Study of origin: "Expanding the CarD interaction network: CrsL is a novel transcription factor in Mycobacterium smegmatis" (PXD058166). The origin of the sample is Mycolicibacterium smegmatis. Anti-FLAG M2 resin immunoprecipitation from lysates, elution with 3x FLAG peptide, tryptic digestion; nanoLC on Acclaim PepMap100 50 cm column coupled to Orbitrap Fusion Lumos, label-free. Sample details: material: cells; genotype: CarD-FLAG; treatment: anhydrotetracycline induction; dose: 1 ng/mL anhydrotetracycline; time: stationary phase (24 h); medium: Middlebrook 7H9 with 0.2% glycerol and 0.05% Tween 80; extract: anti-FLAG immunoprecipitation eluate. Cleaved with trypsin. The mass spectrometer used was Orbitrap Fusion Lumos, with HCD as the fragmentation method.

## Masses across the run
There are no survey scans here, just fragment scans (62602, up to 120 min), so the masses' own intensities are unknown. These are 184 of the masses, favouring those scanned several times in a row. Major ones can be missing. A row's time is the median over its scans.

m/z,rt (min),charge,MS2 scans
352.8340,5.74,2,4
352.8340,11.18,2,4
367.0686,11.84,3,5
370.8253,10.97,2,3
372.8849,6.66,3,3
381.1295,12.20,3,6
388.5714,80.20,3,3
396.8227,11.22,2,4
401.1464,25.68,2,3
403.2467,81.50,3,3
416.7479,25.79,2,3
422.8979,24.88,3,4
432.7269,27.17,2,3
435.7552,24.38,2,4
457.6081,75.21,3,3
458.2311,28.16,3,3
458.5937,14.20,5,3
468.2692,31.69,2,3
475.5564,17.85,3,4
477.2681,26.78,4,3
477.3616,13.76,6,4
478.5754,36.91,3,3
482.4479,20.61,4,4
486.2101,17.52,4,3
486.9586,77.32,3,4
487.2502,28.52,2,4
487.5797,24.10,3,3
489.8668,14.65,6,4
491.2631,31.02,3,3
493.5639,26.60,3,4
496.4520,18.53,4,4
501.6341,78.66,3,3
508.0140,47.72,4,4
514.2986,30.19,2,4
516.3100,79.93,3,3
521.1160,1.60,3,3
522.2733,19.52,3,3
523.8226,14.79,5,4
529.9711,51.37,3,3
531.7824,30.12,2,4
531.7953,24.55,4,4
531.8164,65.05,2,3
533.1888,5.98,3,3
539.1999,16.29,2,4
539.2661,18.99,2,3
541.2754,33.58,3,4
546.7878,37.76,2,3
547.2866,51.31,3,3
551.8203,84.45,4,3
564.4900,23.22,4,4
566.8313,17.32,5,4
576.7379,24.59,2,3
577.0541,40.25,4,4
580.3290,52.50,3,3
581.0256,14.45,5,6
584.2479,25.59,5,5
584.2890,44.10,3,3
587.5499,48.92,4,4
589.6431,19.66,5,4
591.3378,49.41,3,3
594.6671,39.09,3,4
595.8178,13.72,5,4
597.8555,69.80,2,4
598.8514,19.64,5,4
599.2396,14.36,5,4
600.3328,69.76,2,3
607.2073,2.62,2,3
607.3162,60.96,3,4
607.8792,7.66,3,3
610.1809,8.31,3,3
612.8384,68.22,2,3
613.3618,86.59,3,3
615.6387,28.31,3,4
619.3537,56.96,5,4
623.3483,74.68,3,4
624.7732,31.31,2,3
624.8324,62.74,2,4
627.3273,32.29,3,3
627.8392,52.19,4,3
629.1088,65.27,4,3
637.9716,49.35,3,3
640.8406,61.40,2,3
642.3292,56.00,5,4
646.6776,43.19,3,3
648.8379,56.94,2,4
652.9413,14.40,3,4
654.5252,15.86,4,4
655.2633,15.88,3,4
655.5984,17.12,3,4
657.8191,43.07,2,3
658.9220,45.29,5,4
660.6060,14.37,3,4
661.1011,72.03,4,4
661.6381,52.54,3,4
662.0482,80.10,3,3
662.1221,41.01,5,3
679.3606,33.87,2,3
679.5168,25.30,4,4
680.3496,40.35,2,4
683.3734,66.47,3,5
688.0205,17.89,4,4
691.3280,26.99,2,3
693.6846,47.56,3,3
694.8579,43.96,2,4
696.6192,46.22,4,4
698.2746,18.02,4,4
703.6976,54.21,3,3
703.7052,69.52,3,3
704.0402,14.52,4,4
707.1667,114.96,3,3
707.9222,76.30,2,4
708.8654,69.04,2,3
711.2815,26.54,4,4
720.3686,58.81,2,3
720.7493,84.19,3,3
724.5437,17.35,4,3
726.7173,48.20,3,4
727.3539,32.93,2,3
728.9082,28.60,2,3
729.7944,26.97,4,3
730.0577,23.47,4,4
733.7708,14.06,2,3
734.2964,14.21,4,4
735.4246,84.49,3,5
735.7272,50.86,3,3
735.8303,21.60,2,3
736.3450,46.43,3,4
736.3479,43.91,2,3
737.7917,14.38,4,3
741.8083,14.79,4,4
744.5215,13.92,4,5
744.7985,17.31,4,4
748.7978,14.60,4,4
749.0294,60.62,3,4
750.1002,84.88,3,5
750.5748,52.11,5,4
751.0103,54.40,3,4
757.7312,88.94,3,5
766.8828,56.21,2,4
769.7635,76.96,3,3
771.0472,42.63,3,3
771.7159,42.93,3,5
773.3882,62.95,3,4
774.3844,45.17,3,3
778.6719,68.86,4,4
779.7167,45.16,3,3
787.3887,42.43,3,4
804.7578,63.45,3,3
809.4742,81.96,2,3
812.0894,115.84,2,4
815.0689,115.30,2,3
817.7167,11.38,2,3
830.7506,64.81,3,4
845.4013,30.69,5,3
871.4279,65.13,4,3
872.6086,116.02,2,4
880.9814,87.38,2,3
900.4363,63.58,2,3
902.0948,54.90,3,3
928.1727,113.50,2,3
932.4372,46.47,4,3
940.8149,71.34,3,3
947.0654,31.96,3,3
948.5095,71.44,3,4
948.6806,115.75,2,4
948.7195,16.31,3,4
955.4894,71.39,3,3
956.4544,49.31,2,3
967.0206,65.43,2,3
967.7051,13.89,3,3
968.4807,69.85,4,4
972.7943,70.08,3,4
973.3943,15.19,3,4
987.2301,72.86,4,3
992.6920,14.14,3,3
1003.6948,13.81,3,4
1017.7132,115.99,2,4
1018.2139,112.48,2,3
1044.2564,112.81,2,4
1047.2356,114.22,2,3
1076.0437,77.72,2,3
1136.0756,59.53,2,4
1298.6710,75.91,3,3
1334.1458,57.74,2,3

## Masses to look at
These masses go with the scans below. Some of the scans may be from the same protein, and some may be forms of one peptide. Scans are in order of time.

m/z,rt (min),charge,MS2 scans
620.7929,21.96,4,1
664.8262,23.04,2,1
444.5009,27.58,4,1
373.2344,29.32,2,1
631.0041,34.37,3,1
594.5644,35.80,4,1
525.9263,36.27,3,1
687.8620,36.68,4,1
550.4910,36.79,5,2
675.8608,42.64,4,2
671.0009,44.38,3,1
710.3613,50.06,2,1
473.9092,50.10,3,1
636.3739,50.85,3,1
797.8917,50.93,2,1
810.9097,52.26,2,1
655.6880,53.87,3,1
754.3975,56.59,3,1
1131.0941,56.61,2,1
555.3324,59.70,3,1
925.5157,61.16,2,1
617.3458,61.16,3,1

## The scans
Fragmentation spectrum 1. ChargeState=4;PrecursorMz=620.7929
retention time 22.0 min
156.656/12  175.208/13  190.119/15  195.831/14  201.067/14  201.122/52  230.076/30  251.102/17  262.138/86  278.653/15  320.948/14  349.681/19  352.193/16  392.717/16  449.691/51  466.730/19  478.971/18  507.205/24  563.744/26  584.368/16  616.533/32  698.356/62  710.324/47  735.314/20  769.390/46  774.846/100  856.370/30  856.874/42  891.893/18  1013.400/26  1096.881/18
Fragment annotation: 698.36 is y6 | 349.68 is y6++ | 769.39 is y7 | 466.73 is y8++ | 230.08 is b2 | 710.32 is b12++ | 774.85 is b13++ | 856.37 is b14++ | 891.89 is b15++ | 616.53 is prec-NH3++++ | 856.87 is b14++ isotope
Assignment: NDVDKFTRAEQDEYAAQSHQK (0.90)

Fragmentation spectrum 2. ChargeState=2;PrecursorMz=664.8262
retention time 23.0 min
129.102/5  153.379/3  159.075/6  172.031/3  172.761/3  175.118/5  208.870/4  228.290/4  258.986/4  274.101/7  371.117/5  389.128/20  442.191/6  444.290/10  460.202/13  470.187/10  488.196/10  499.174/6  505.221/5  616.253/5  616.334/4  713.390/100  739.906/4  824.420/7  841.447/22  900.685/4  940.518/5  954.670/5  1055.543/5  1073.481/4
Fragment annotation: 175.12 is y1 | 444.29 is y4 | 616.33 is y6 | 713.39 is y7 | 841.45 is y8 | 940.52 is y9 | 1055.54 is y10 | 159.08 is b2 | 274.10 is b3 | 389.13 is b4 | 488.20 is b5 | 616.25 is b6 | 824.42 is y8-NH3 | 371.12 is b4-H2O | 470.19 is b5-H2O | 460.20 is a5
Assignment: TGDDVQPGDVAVR (0.99)

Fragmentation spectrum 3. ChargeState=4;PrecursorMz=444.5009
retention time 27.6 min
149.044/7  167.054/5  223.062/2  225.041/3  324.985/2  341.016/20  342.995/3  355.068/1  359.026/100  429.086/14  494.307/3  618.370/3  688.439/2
Fragment annotation: 618.37 is y5 | 494.31 is y9++
Assignment: ANTTAESLAGLKPAFRK (0.60) / another sequence or form (0.40)

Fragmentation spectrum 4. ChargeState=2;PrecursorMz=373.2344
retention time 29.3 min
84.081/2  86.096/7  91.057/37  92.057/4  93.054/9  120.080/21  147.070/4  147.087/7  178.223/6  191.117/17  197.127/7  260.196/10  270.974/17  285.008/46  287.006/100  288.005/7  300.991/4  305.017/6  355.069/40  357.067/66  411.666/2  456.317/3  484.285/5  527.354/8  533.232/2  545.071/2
Fragment annotation: 260.20 is y2 | 456.32 is y4 | 527.35 is y5 | 191.12 is a2 | 84.08 is imm. K-NH3 | 86.10 is imm. L/I | 120.08 is imm. F
Assignment: AFAPVLK (0.60) / another sequence or form (0.40)

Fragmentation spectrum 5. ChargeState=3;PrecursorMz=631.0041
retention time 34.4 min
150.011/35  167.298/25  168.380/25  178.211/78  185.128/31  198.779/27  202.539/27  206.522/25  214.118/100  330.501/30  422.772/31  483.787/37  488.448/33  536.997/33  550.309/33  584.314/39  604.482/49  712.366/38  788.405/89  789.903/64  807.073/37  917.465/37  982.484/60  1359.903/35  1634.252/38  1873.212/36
Fragment annotation: 788.41 is y8 | 982.48 is y10 | 789.90 is y17++ | 214.12 is b2
Assignment: VNVNGGAIAIGHPIGMSGAR (0.60) / another sequence or form (0.40)

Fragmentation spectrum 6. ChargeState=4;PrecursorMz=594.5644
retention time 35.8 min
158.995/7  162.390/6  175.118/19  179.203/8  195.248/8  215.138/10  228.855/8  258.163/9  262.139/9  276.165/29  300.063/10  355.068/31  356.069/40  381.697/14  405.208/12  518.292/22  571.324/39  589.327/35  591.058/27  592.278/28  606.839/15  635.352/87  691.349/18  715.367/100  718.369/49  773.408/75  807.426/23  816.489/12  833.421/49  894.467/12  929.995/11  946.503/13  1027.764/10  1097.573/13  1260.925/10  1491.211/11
Fragment annotation: 175.12 is y1 | 571.32 is y11++ | 606.84 is y12++ | 635.35 is y13++ | 715.37 is y14++ | 807.43 is y16++ | 592.28 is b6 | 691.35 is b7 | 381.70 is b8++ | 833.42 is b9 | 946.50 is b10 | 405.21 is internal YAVA
Assignment: RGSGYAVAALC[Carbamidomethyl]GAGGQGDALVLRR (0.90)

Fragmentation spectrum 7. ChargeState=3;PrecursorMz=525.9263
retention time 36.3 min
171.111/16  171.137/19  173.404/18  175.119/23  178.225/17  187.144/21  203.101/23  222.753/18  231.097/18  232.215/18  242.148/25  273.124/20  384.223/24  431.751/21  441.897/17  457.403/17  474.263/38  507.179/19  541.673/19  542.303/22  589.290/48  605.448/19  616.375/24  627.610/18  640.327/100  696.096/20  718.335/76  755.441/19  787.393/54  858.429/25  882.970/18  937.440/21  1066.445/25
Fragment annotation: 175.12 is y1 | 474.26 is y4 | 589.29 is y5 | 718.34 is y6 | 640.33 is b6 | 787.39 is b7 | 858.43 is b8 | 171.11 is internal GI
Assignment: KGDPIEFAEDEGIR (0.90)

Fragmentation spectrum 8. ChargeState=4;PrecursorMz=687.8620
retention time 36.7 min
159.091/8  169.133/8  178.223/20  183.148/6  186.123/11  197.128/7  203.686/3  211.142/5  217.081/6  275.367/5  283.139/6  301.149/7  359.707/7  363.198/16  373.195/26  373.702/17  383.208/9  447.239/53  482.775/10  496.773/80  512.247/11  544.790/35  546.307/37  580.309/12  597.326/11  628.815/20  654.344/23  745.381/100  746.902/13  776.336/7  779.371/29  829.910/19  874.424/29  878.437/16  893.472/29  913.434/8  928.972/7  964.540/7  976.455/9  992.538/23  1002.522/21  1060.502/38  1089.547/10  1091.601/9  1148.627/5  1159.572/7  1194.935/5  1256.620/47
Fragment annotation: 363.20 is y3 | 745.38 is y7 | 373.20 is y7++ | 874.42 is y8 | 1060.50 is y9 | 1159.57 is y10 | 1256.62 is y11 | 628.82 is y11++ | 373.70 is b8++ | 893.47 is b9 | 447.24 is b9++ | 992.54 is b10 | 496.77 is b10++ | 1091.60 is b11 | 546.31 is b11++ | 654.34 is b13++ | 746.90 is b15++ | 1002.52 is b19++ | 964.54 is a10 | 169.13 is internal PV-CO | 186.12 is internal GK | 197.13 is internal PV | 217.08 is internal TD | 301.15 is internal DGK | 383.21 is internal PVW | 512.25 is internal PVWE | 159.09 is imm. W
Assignment: HGARPAGVFVVTDGKPVWEPAVDSTR (0.90)

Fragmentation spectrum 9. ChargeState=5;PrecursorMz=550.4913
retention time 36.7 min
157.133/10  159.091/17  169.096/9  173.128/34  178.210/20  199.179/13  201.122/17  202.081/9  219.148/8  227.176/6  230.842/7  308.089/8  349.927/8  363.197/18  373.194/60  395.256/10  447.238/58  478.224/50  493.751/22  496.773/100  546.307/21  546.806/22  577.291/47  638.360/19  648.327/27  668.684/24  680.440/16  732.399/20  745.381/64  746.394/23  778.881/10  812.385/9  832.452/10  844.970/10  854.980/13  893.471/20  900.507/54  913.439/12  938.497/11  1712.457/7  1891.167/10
The same neutral mass as scan 8, at another charge and at about the same time. The peaks in common include that scan's b9, b9++, b10++, b11++, y3, y7 and y7++.
Fragment annotation: 363.20 is y3 | 478.22 is y4 | 577.29 is y5 | 648.33 is y6 | 745.38 is y7 | 373.19 is y7++ | 778.88 is y14++ | 893.47 is b9 | 447.24 is b9++ | 496.77 is b10++ | 546.31 is b11++ | 668.68 is b19+++ | 169.10 is internal PA | 173.13 is internal VT-CO | 201.12 is internal VT | 159.09 is imm. W | 546.81 is b11++ isotope
Assignment: HGARPAGVFVVTDGKPVWEPAVDSTR (0.90)

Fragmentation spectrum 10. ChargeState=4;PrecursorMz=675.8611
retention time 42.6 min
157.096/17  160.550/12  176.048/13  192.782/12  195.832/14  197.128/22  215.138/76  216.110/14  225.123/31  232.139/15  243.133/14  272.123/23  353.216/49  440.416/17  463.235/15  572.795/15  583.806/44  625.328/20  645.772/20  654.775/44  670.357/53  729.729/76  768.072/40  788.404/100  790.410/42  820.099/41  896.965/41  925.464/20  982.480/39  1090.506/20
Fragment annotation: 788.40 is y8 | 925.46 is y9 | 463.24 is y9++ | 982.48 is y10 | 583.81 is y12++ | 729.73 is y23+++ | 768.07 is y24+++ | 820.10 is y26+++ | 243.13 is b2 | 225.12 is b2-H2O | 215.14 is a2 | 157.10 is internal GV | 272.12 is internal GVD
Assignment: ELGVDPAKVNVNGGAIAIGHPIGMSGAR (0.90)

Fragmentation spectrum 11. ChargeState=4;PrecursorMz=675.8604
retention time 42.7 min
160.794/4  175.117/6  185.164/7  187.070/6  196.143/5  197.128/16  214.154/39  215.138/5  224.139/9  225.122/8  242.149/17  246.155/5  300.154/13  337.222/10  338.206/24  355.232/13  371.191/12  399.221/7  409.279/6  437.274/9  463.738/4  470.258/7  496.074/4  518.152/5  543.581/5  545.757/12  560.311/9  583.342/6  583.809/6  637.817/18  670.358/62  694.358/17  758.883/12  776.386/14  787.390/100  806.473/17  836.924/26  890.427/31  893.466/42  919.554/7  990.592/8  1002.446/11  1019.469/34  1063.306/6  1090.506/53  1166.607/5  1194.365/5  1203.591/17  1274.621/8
Fragment annotation: 175.12 is y1 | 246.16 is y2 | 1166.61 is y12 | 583.81 is y12++ | 300.15 is b3 | 399.22 is b4 | 225.12 is b2-H2O | 215.14 is a2
Assignment: ELGVDPAKVNVNGGAIAIGHPIGMSGAR (0.60) / another sequence or form (0.40)

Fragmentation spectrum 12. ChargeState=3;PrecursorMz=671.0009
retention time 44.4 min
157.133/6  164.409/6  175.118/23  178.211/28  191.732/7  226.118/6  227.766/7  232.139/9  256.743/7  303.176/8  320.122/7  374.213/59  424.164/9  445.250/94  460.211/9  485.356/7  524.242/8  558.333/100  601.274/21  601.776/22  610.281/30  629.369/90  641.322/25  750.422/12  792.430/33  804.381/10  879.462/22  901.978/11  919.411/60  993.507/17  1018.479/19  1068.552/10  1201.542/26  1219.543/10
Fragment annotation: 175.12 is y1 | 232.14 is y2 | 303.18 is y3 | 374.21 is y4 | 445.25 is y5 | 558.33 is y6 | 629.37 is y7 | 792.43 is y8 | 879.46 is y9 | 993.51 is y10 | 641.32 is b7 | 804.38 is b8 | 919.41 is b9 | 1018.48 is b10 | 1219.54 is b12 | 524.24 is b6-H2O | 1201.54 is b12-H2O
Assignment: TPGTGQVYDVNSYALAAAGR (0.99)

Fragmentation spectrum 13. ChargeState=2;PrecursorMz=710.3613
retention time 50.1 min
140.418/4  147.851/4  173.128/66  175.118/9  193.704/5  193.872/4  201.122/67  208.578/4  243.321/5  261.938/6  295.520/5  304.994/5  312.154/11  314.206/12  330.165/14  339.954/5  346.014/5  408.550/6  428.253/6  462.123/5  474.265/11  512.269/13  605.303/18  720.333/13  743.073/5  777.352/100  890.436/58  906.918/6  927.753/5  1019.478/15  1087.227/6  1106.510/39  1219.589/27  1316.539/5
Fragment annotation: 175.12 is y1 | 474.27 is y4 | 605.30 is y5 | 720.33 is y6 | 777.35 is y7 | 890.44 is y8 | 1019.48 is y9 | 1106.51 is y10 | 1219.59 is y11 | 201.12 is b2 | 314.21 is b3 | 512.27 is b5-H2O | 173.13 is a2 | 312.15 is internal LSE-H2O | 330.17 is internal LSE
Assignment: TVLSELGDMEVAR (0.99)

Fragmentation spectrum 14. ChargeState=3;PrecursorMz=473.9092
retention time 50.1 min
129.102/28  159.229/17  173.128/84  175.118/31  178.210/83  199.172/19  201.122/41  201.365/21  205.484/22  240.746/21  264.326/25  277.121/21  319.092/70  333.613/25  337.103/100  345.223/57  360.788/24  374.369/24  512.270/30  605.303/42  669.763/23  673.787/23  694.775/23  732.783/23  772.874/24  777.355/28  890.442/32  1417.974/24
Same neutral mass as scan 13, in a different charge state and at about the same time. The peaks in common include scan 13's b2, y1, y5, y7 and y8.
Fragment annotation: 175.12 is y1 | 345.22 is y3 | 605.30 is y5 | 777.36 is y7 | 890.44 is y8 | 201.12 is b2 | 512.27 is b5-H2O | 173.13 is a2
Assignment: TVLSELGDMEVAR (0.99)

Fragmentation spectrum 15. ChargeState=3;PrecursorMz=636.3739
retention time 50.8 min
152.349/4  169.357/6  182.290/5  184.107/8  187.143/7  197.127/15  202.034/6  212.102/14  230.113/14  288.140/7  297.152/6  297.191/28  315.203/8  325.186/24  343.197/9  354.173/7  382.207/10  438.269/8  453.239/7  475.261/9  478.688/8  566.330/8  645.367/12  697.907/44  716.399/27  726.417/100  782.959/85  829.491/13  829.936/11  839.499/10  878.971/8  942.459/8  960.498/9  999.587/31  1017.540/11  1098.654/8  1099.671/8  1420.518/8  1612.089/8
Fragment annotation: 475.26 is y4 | 645.37 is y6 | 716.40 is y7 | 829.49 is y8 | 999.59 is y10 | 1098.65 is y11 | 697.91 is y14++ | 726.42 is y15++ | 782.96 is y16++ | 839.50 is y17++ | 230.11 is b3 | 343.20 is b4 | 212.10 is b3-H2O | 325.19 is b4-H2O | 438.27 is b5-H2O | 315.20 is a4 | 297.15 is internal PAQ | 354.17 is internal GPAQ | 566.33 is internal PAQVGL
Assignment: AGTIIGPAQVGLLAAVGRDK (0.99)

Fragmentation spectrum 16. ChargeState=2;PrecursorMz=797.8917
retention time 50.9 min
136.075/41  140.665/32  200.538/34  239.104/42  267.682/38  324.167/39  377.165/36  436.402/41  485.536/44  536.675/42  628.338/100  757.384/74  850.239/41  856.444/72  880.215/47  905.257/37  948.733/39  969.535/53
Fragment annotation: 628.34 is y6 | 757.38 is y7 | 856.44 is y8 | 969.54 is y9 | 136.08 is imm. Y
Assignment: FAEDYLVEPLGEGR (0.90)

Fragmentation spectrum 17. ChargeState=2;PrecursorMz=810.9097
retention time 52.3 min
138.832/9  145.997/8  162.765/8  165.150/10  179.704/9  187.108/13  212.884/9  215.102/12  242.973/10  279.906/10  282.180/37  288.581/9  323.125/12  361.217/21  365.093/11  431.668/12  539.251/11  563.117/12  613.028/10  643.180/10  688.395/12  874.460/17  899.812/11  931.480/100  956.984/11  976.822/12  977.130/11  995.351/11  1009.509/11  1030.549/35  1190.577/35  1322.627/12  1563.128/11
Fragment annotation: 361.22 is y3 | 688.40 is y6 | 874.46 is y8 | 931.48 is y9 | 1030.55 is y10 | 1190.58 is y11 | 282.18 is b3-H2O | 187.11 is internal SV | 215.10 is internal VD
Assignment: LSVMC[Carbamidomethyl]VGGELVDVSR (0.90)

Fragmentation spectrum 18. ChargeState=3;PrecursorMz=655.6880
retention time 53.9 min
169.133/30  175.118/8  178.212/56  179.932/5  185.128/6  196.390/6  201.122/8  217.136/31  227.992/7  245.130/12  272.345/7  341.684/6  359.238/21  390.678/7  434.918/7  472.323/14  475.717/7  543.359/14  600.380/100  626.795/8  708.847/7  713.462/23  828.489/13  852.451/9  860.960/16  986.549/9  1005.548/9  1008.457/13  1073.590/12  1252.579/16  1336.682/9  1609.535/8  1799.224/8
Fragment annotation: 175.12 is y1 | 359.24 is y3 | 472.32 is y4 | 543.36 is y5 | 600.38 is y6 | 713.46 is y7 | 828.49 is y8 | 986.55 is y10 | 1073.59 is y11 | 860.96 is y17++ | 245.13 is b2 | 1252.58 is b12 | 626.80 is b12++ | 852.45 is y17-NH3++ | 217.14 is a2 | 185.13 is internal AI | 201.12 is internal SL
Assignment: LMGSLKDFSGTDLGAIAIR (0.99)

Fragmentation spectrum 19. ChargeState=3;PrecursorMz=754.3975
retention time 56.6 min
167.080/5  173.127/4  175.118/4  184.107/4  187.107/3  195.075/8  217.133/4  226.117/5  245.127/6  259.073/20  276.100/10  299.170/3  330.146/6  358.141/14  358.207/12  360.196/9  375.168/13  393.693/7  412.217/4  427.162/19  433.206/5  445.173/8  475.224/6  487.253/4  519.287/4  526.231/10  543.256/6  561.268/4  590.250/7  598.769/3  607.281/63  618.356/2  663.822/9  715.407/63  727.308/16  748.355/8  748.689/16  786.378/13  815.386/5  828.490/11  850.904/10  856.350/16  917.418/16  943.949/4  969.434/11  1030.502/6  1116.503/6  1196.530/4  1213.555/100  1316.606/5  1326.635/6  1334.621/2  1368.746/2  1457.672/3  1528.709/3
Fragment annotation: 175.12 is y1 | 519.29 is y5 | 618.36 is y6 | 715.41 is y7 | 358.21 is y7++ | 828.49 is y8 | 1368.75 is y14 | 433.21 is b4 | 1334.62 is b13 | 1316.61 is b13-H2O
Assignment: VFGEPYVTPDGATVIPVSTVGR (0.90)
Probably co-isolated: QM[Oxidation]VSVATAMIPFLEHDDANR, charge 3, m/z 754.36; its peaks: 276.10 is b2 | 360.20 is y3 | 375.17 is b3 | 475.22 is y4 | 561.27 is b5 | 590.25 is y5 | 727.31 is y6 | 856.35 is y7 | 969.43 is y8 | 1116.50 is y9 | 1213.56 is y10 | 1326.64 is y11 | 1457.67 is y12 | 1528.71 is y13

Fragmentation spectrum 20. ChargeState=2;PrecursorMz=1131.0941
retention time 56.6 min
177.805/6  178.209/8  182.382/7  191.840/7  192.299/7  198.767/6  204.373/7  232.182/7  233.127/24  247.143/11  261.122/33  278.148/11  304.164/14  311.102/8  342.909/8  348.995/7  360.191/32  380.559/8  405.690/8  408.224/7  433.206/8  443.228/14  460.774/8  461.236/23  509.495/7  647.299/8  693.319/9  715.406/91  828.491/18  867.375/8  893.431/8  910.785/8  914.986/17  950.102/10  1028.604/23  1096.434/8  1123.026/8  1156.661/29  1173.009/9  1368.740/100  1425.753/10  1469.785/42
The same neutral mass as scan 19, in a different charge state and at about the same time. The peaks in common include that scan's b4, y7, y8 and y14.
Fragment annotation: 715.41 is y7 | 828.49 is y8 | 1028.60 is y10 | 1156.66 is y12 | 1368.74 is y14 | 1469.79 is y15 | 914.99 is y18++ | 247.14 is b2 | 304.16 is b3 | 433.21 is b4 | 693.32 is b6 | 893.43 is b8 | 233.13 is internal PY-CO | 261.12 is internal PY | 360.19 is internal PYV | 461.24 is internal PYVT
Assignment: VFGEPYVTPDGATVIPVSTVGR (0.90)

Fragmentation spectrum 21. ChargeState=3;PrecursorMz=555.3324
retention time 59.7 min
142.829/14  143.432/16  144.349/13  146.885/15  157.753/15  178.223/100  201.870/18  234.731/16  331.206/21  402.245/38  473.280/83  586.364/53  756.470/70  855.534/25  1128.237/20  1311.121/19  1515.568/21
Against scan 15, this peptide measures about 243.12 Da lighter. Moved by the same mass: that scan's y6 to 402.25 (y4 here), y7 to 473.28 (y5 here), y8 to 586.36 (y6 here), y10 to 756.47 (y8 here), y11 to 855.53 (y9 here).
Fragment annotation: 331.21 is y3 | 402.25 is y4 | 473.28 is y5 | 586.36 is y6 | 756.47 is y8 | 855.53 is y9
Assignment: AGTIIGPAQVGLLAAVGR (0.90)

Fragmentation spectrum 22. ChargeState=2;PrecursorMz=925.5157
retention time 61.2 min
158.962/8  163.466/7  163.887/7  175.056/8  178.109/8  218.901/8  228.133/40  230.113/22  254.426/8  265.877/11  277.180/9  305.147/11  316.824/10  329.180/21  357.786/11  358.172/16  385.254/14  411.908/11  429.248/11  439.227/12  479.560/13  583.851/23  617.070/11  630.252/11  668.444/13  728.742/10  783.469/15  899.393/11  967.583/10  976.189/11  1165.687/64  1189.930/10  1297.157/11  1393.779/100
Fragment annotation: 385.25 is y3 | 668.44 is y6 | 783.47 is y7 | 967.58 is y9 | 1165.69 is y11 | 1393.78 is y13 | 228.13 is b2 | 329.18 is b3 | 439.23 is b5-H2O | 230.11 is internal QT | 358.17 is internal QTGA
Assignment: VQTGAPMPTLADAVLPLR (0.90)

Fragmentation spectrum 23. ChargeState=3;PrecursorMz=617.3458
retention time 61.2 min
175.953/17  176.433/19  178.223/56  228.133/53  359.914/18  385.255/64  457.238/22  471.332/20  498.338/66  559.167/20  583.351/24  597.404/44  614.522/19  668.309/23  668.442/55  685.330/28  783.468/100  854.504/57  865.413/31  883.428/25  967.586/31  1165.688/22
Same neutral mass as scan 22, in a different charge state and at about the same time. Recurring here: scan 22's b2, y3, y6, y7, y9 and y11.
Fragment annotation: 385.26 is y3 | 498.34 is y4 | 597.40 is y5 | 668.44 is y6 | 783.47 is y7 | 854.50 is y8 | 967.59 is y9 | 1165.69 is y11 | 583.35 is y11++ | 228.13 is b2 | 457.24 is b5 | 685.33 is b7 | 883.43 is b9 | 668.31 is b7-NH3 | 865.41 is b9-H2O
Assignment: VQTGAPMPTLADAVLPLR (0.99)

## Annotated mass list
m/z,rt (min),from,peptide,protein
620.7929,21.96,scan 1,NDVDKFTRAEQDEYAAQSHQK,MSMEG_4920
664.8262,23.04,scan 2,TGDDVQPGDVAVR,moeA1
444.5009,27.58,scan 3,ANTTAESLAGLKPAFRK (uncertain),"MSMEG_4920, if the peptide is right"
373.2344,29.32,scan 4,AFAPVLK (uncertain),"Polyketide cyclase / dehydrase and lipid transport (I7GAA8), if the peptide is right"
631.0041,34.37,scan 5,VNVNGGAIAIGHPIGMSGAR (uncertain),"MSMEG_4920, if the peptide is right"
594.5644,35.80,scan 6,RGSGYAVAALC[Carbamidomethyl]GAGGQGDALVLRR,MSMEG_4920
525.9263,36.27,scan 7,KGDPIEFAEDEGIR,MSMEG_4920
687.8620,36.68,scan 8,HGARPAGVFVVTDGKPVWEPAVDSTR,Uncharacterized protein (I7FMK1)
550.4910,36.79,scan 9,HGARPAGVFVVTDGKPVWEPAVDSTR,Uncharacterized protein (I7FMK1)
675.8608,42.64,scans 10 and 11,ELGVDPAKVNVNGGAIAIGHPIGMSGAR,MSMEG_4920
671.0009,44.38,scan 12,TPGTGQVYDVNSYALAAAGR,moeA1
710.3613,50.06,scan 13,TVLSELGDMEVAR,moeA1
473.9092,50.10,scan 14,TVLSELGDMEVAR,moeA1
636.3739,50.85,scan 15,AGTIIGPAQVGLLAAVGRDK,moeA1
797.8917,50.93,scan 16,FAEDYLVEPLGEGR,Polyketide cyclase / dehydrase and lipid transport (I7GAA8)
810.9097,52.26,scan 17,LSVMC[Carbamidomethyl]VGGELVDVSR,moeA1
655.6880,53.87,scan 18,LMGSLKDFSGTDLGAIAIR,MSMEG_4920
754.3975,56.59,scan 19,VFGEPYVTPDGATVIPVSTVGR,Uncharacterized protein (I7FMK1)
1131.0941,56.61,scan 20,VFGEPYVTPDGATVIPVSTVGR,Uncharacterized protein (I7FMK1)
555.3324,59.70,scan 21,AGTIIGPAQVGLLAAVGR,moeA1
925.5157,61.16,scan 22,VQTGAPMPTLADAVLPLR,moeA1
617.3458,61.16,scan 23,VQTGAPMPTLADAVLPLR,moeA1

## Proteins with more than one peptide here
- Scans 1, 6, 7, 10 and 18: 5 peptides of Probable acetyl-CoA acetyltransferase (MSMEG_4920, A0R1Y7). These scans cover residues 13-31, 161-181, 204-217, 326-353 and 365-388 of its 388 residues. Scans 3, 5 and 11 may belong here too.
- Scans 2, 12, 13, 14, 15, 17, 21, 22 and 23: 7 peptides of Molybdopterin molybdenumtransferase (moeA1, I7GE74). These scans cover residues 100-117, 141-173, 182-216 and 265-277 of its 415 residues.
- Scans 8, 9, 19 and 20: 2 peptides of Uncharacterized protein (MSMEI_3460, I7FMK1). These scans cover residues 39-86 of its 123 residues.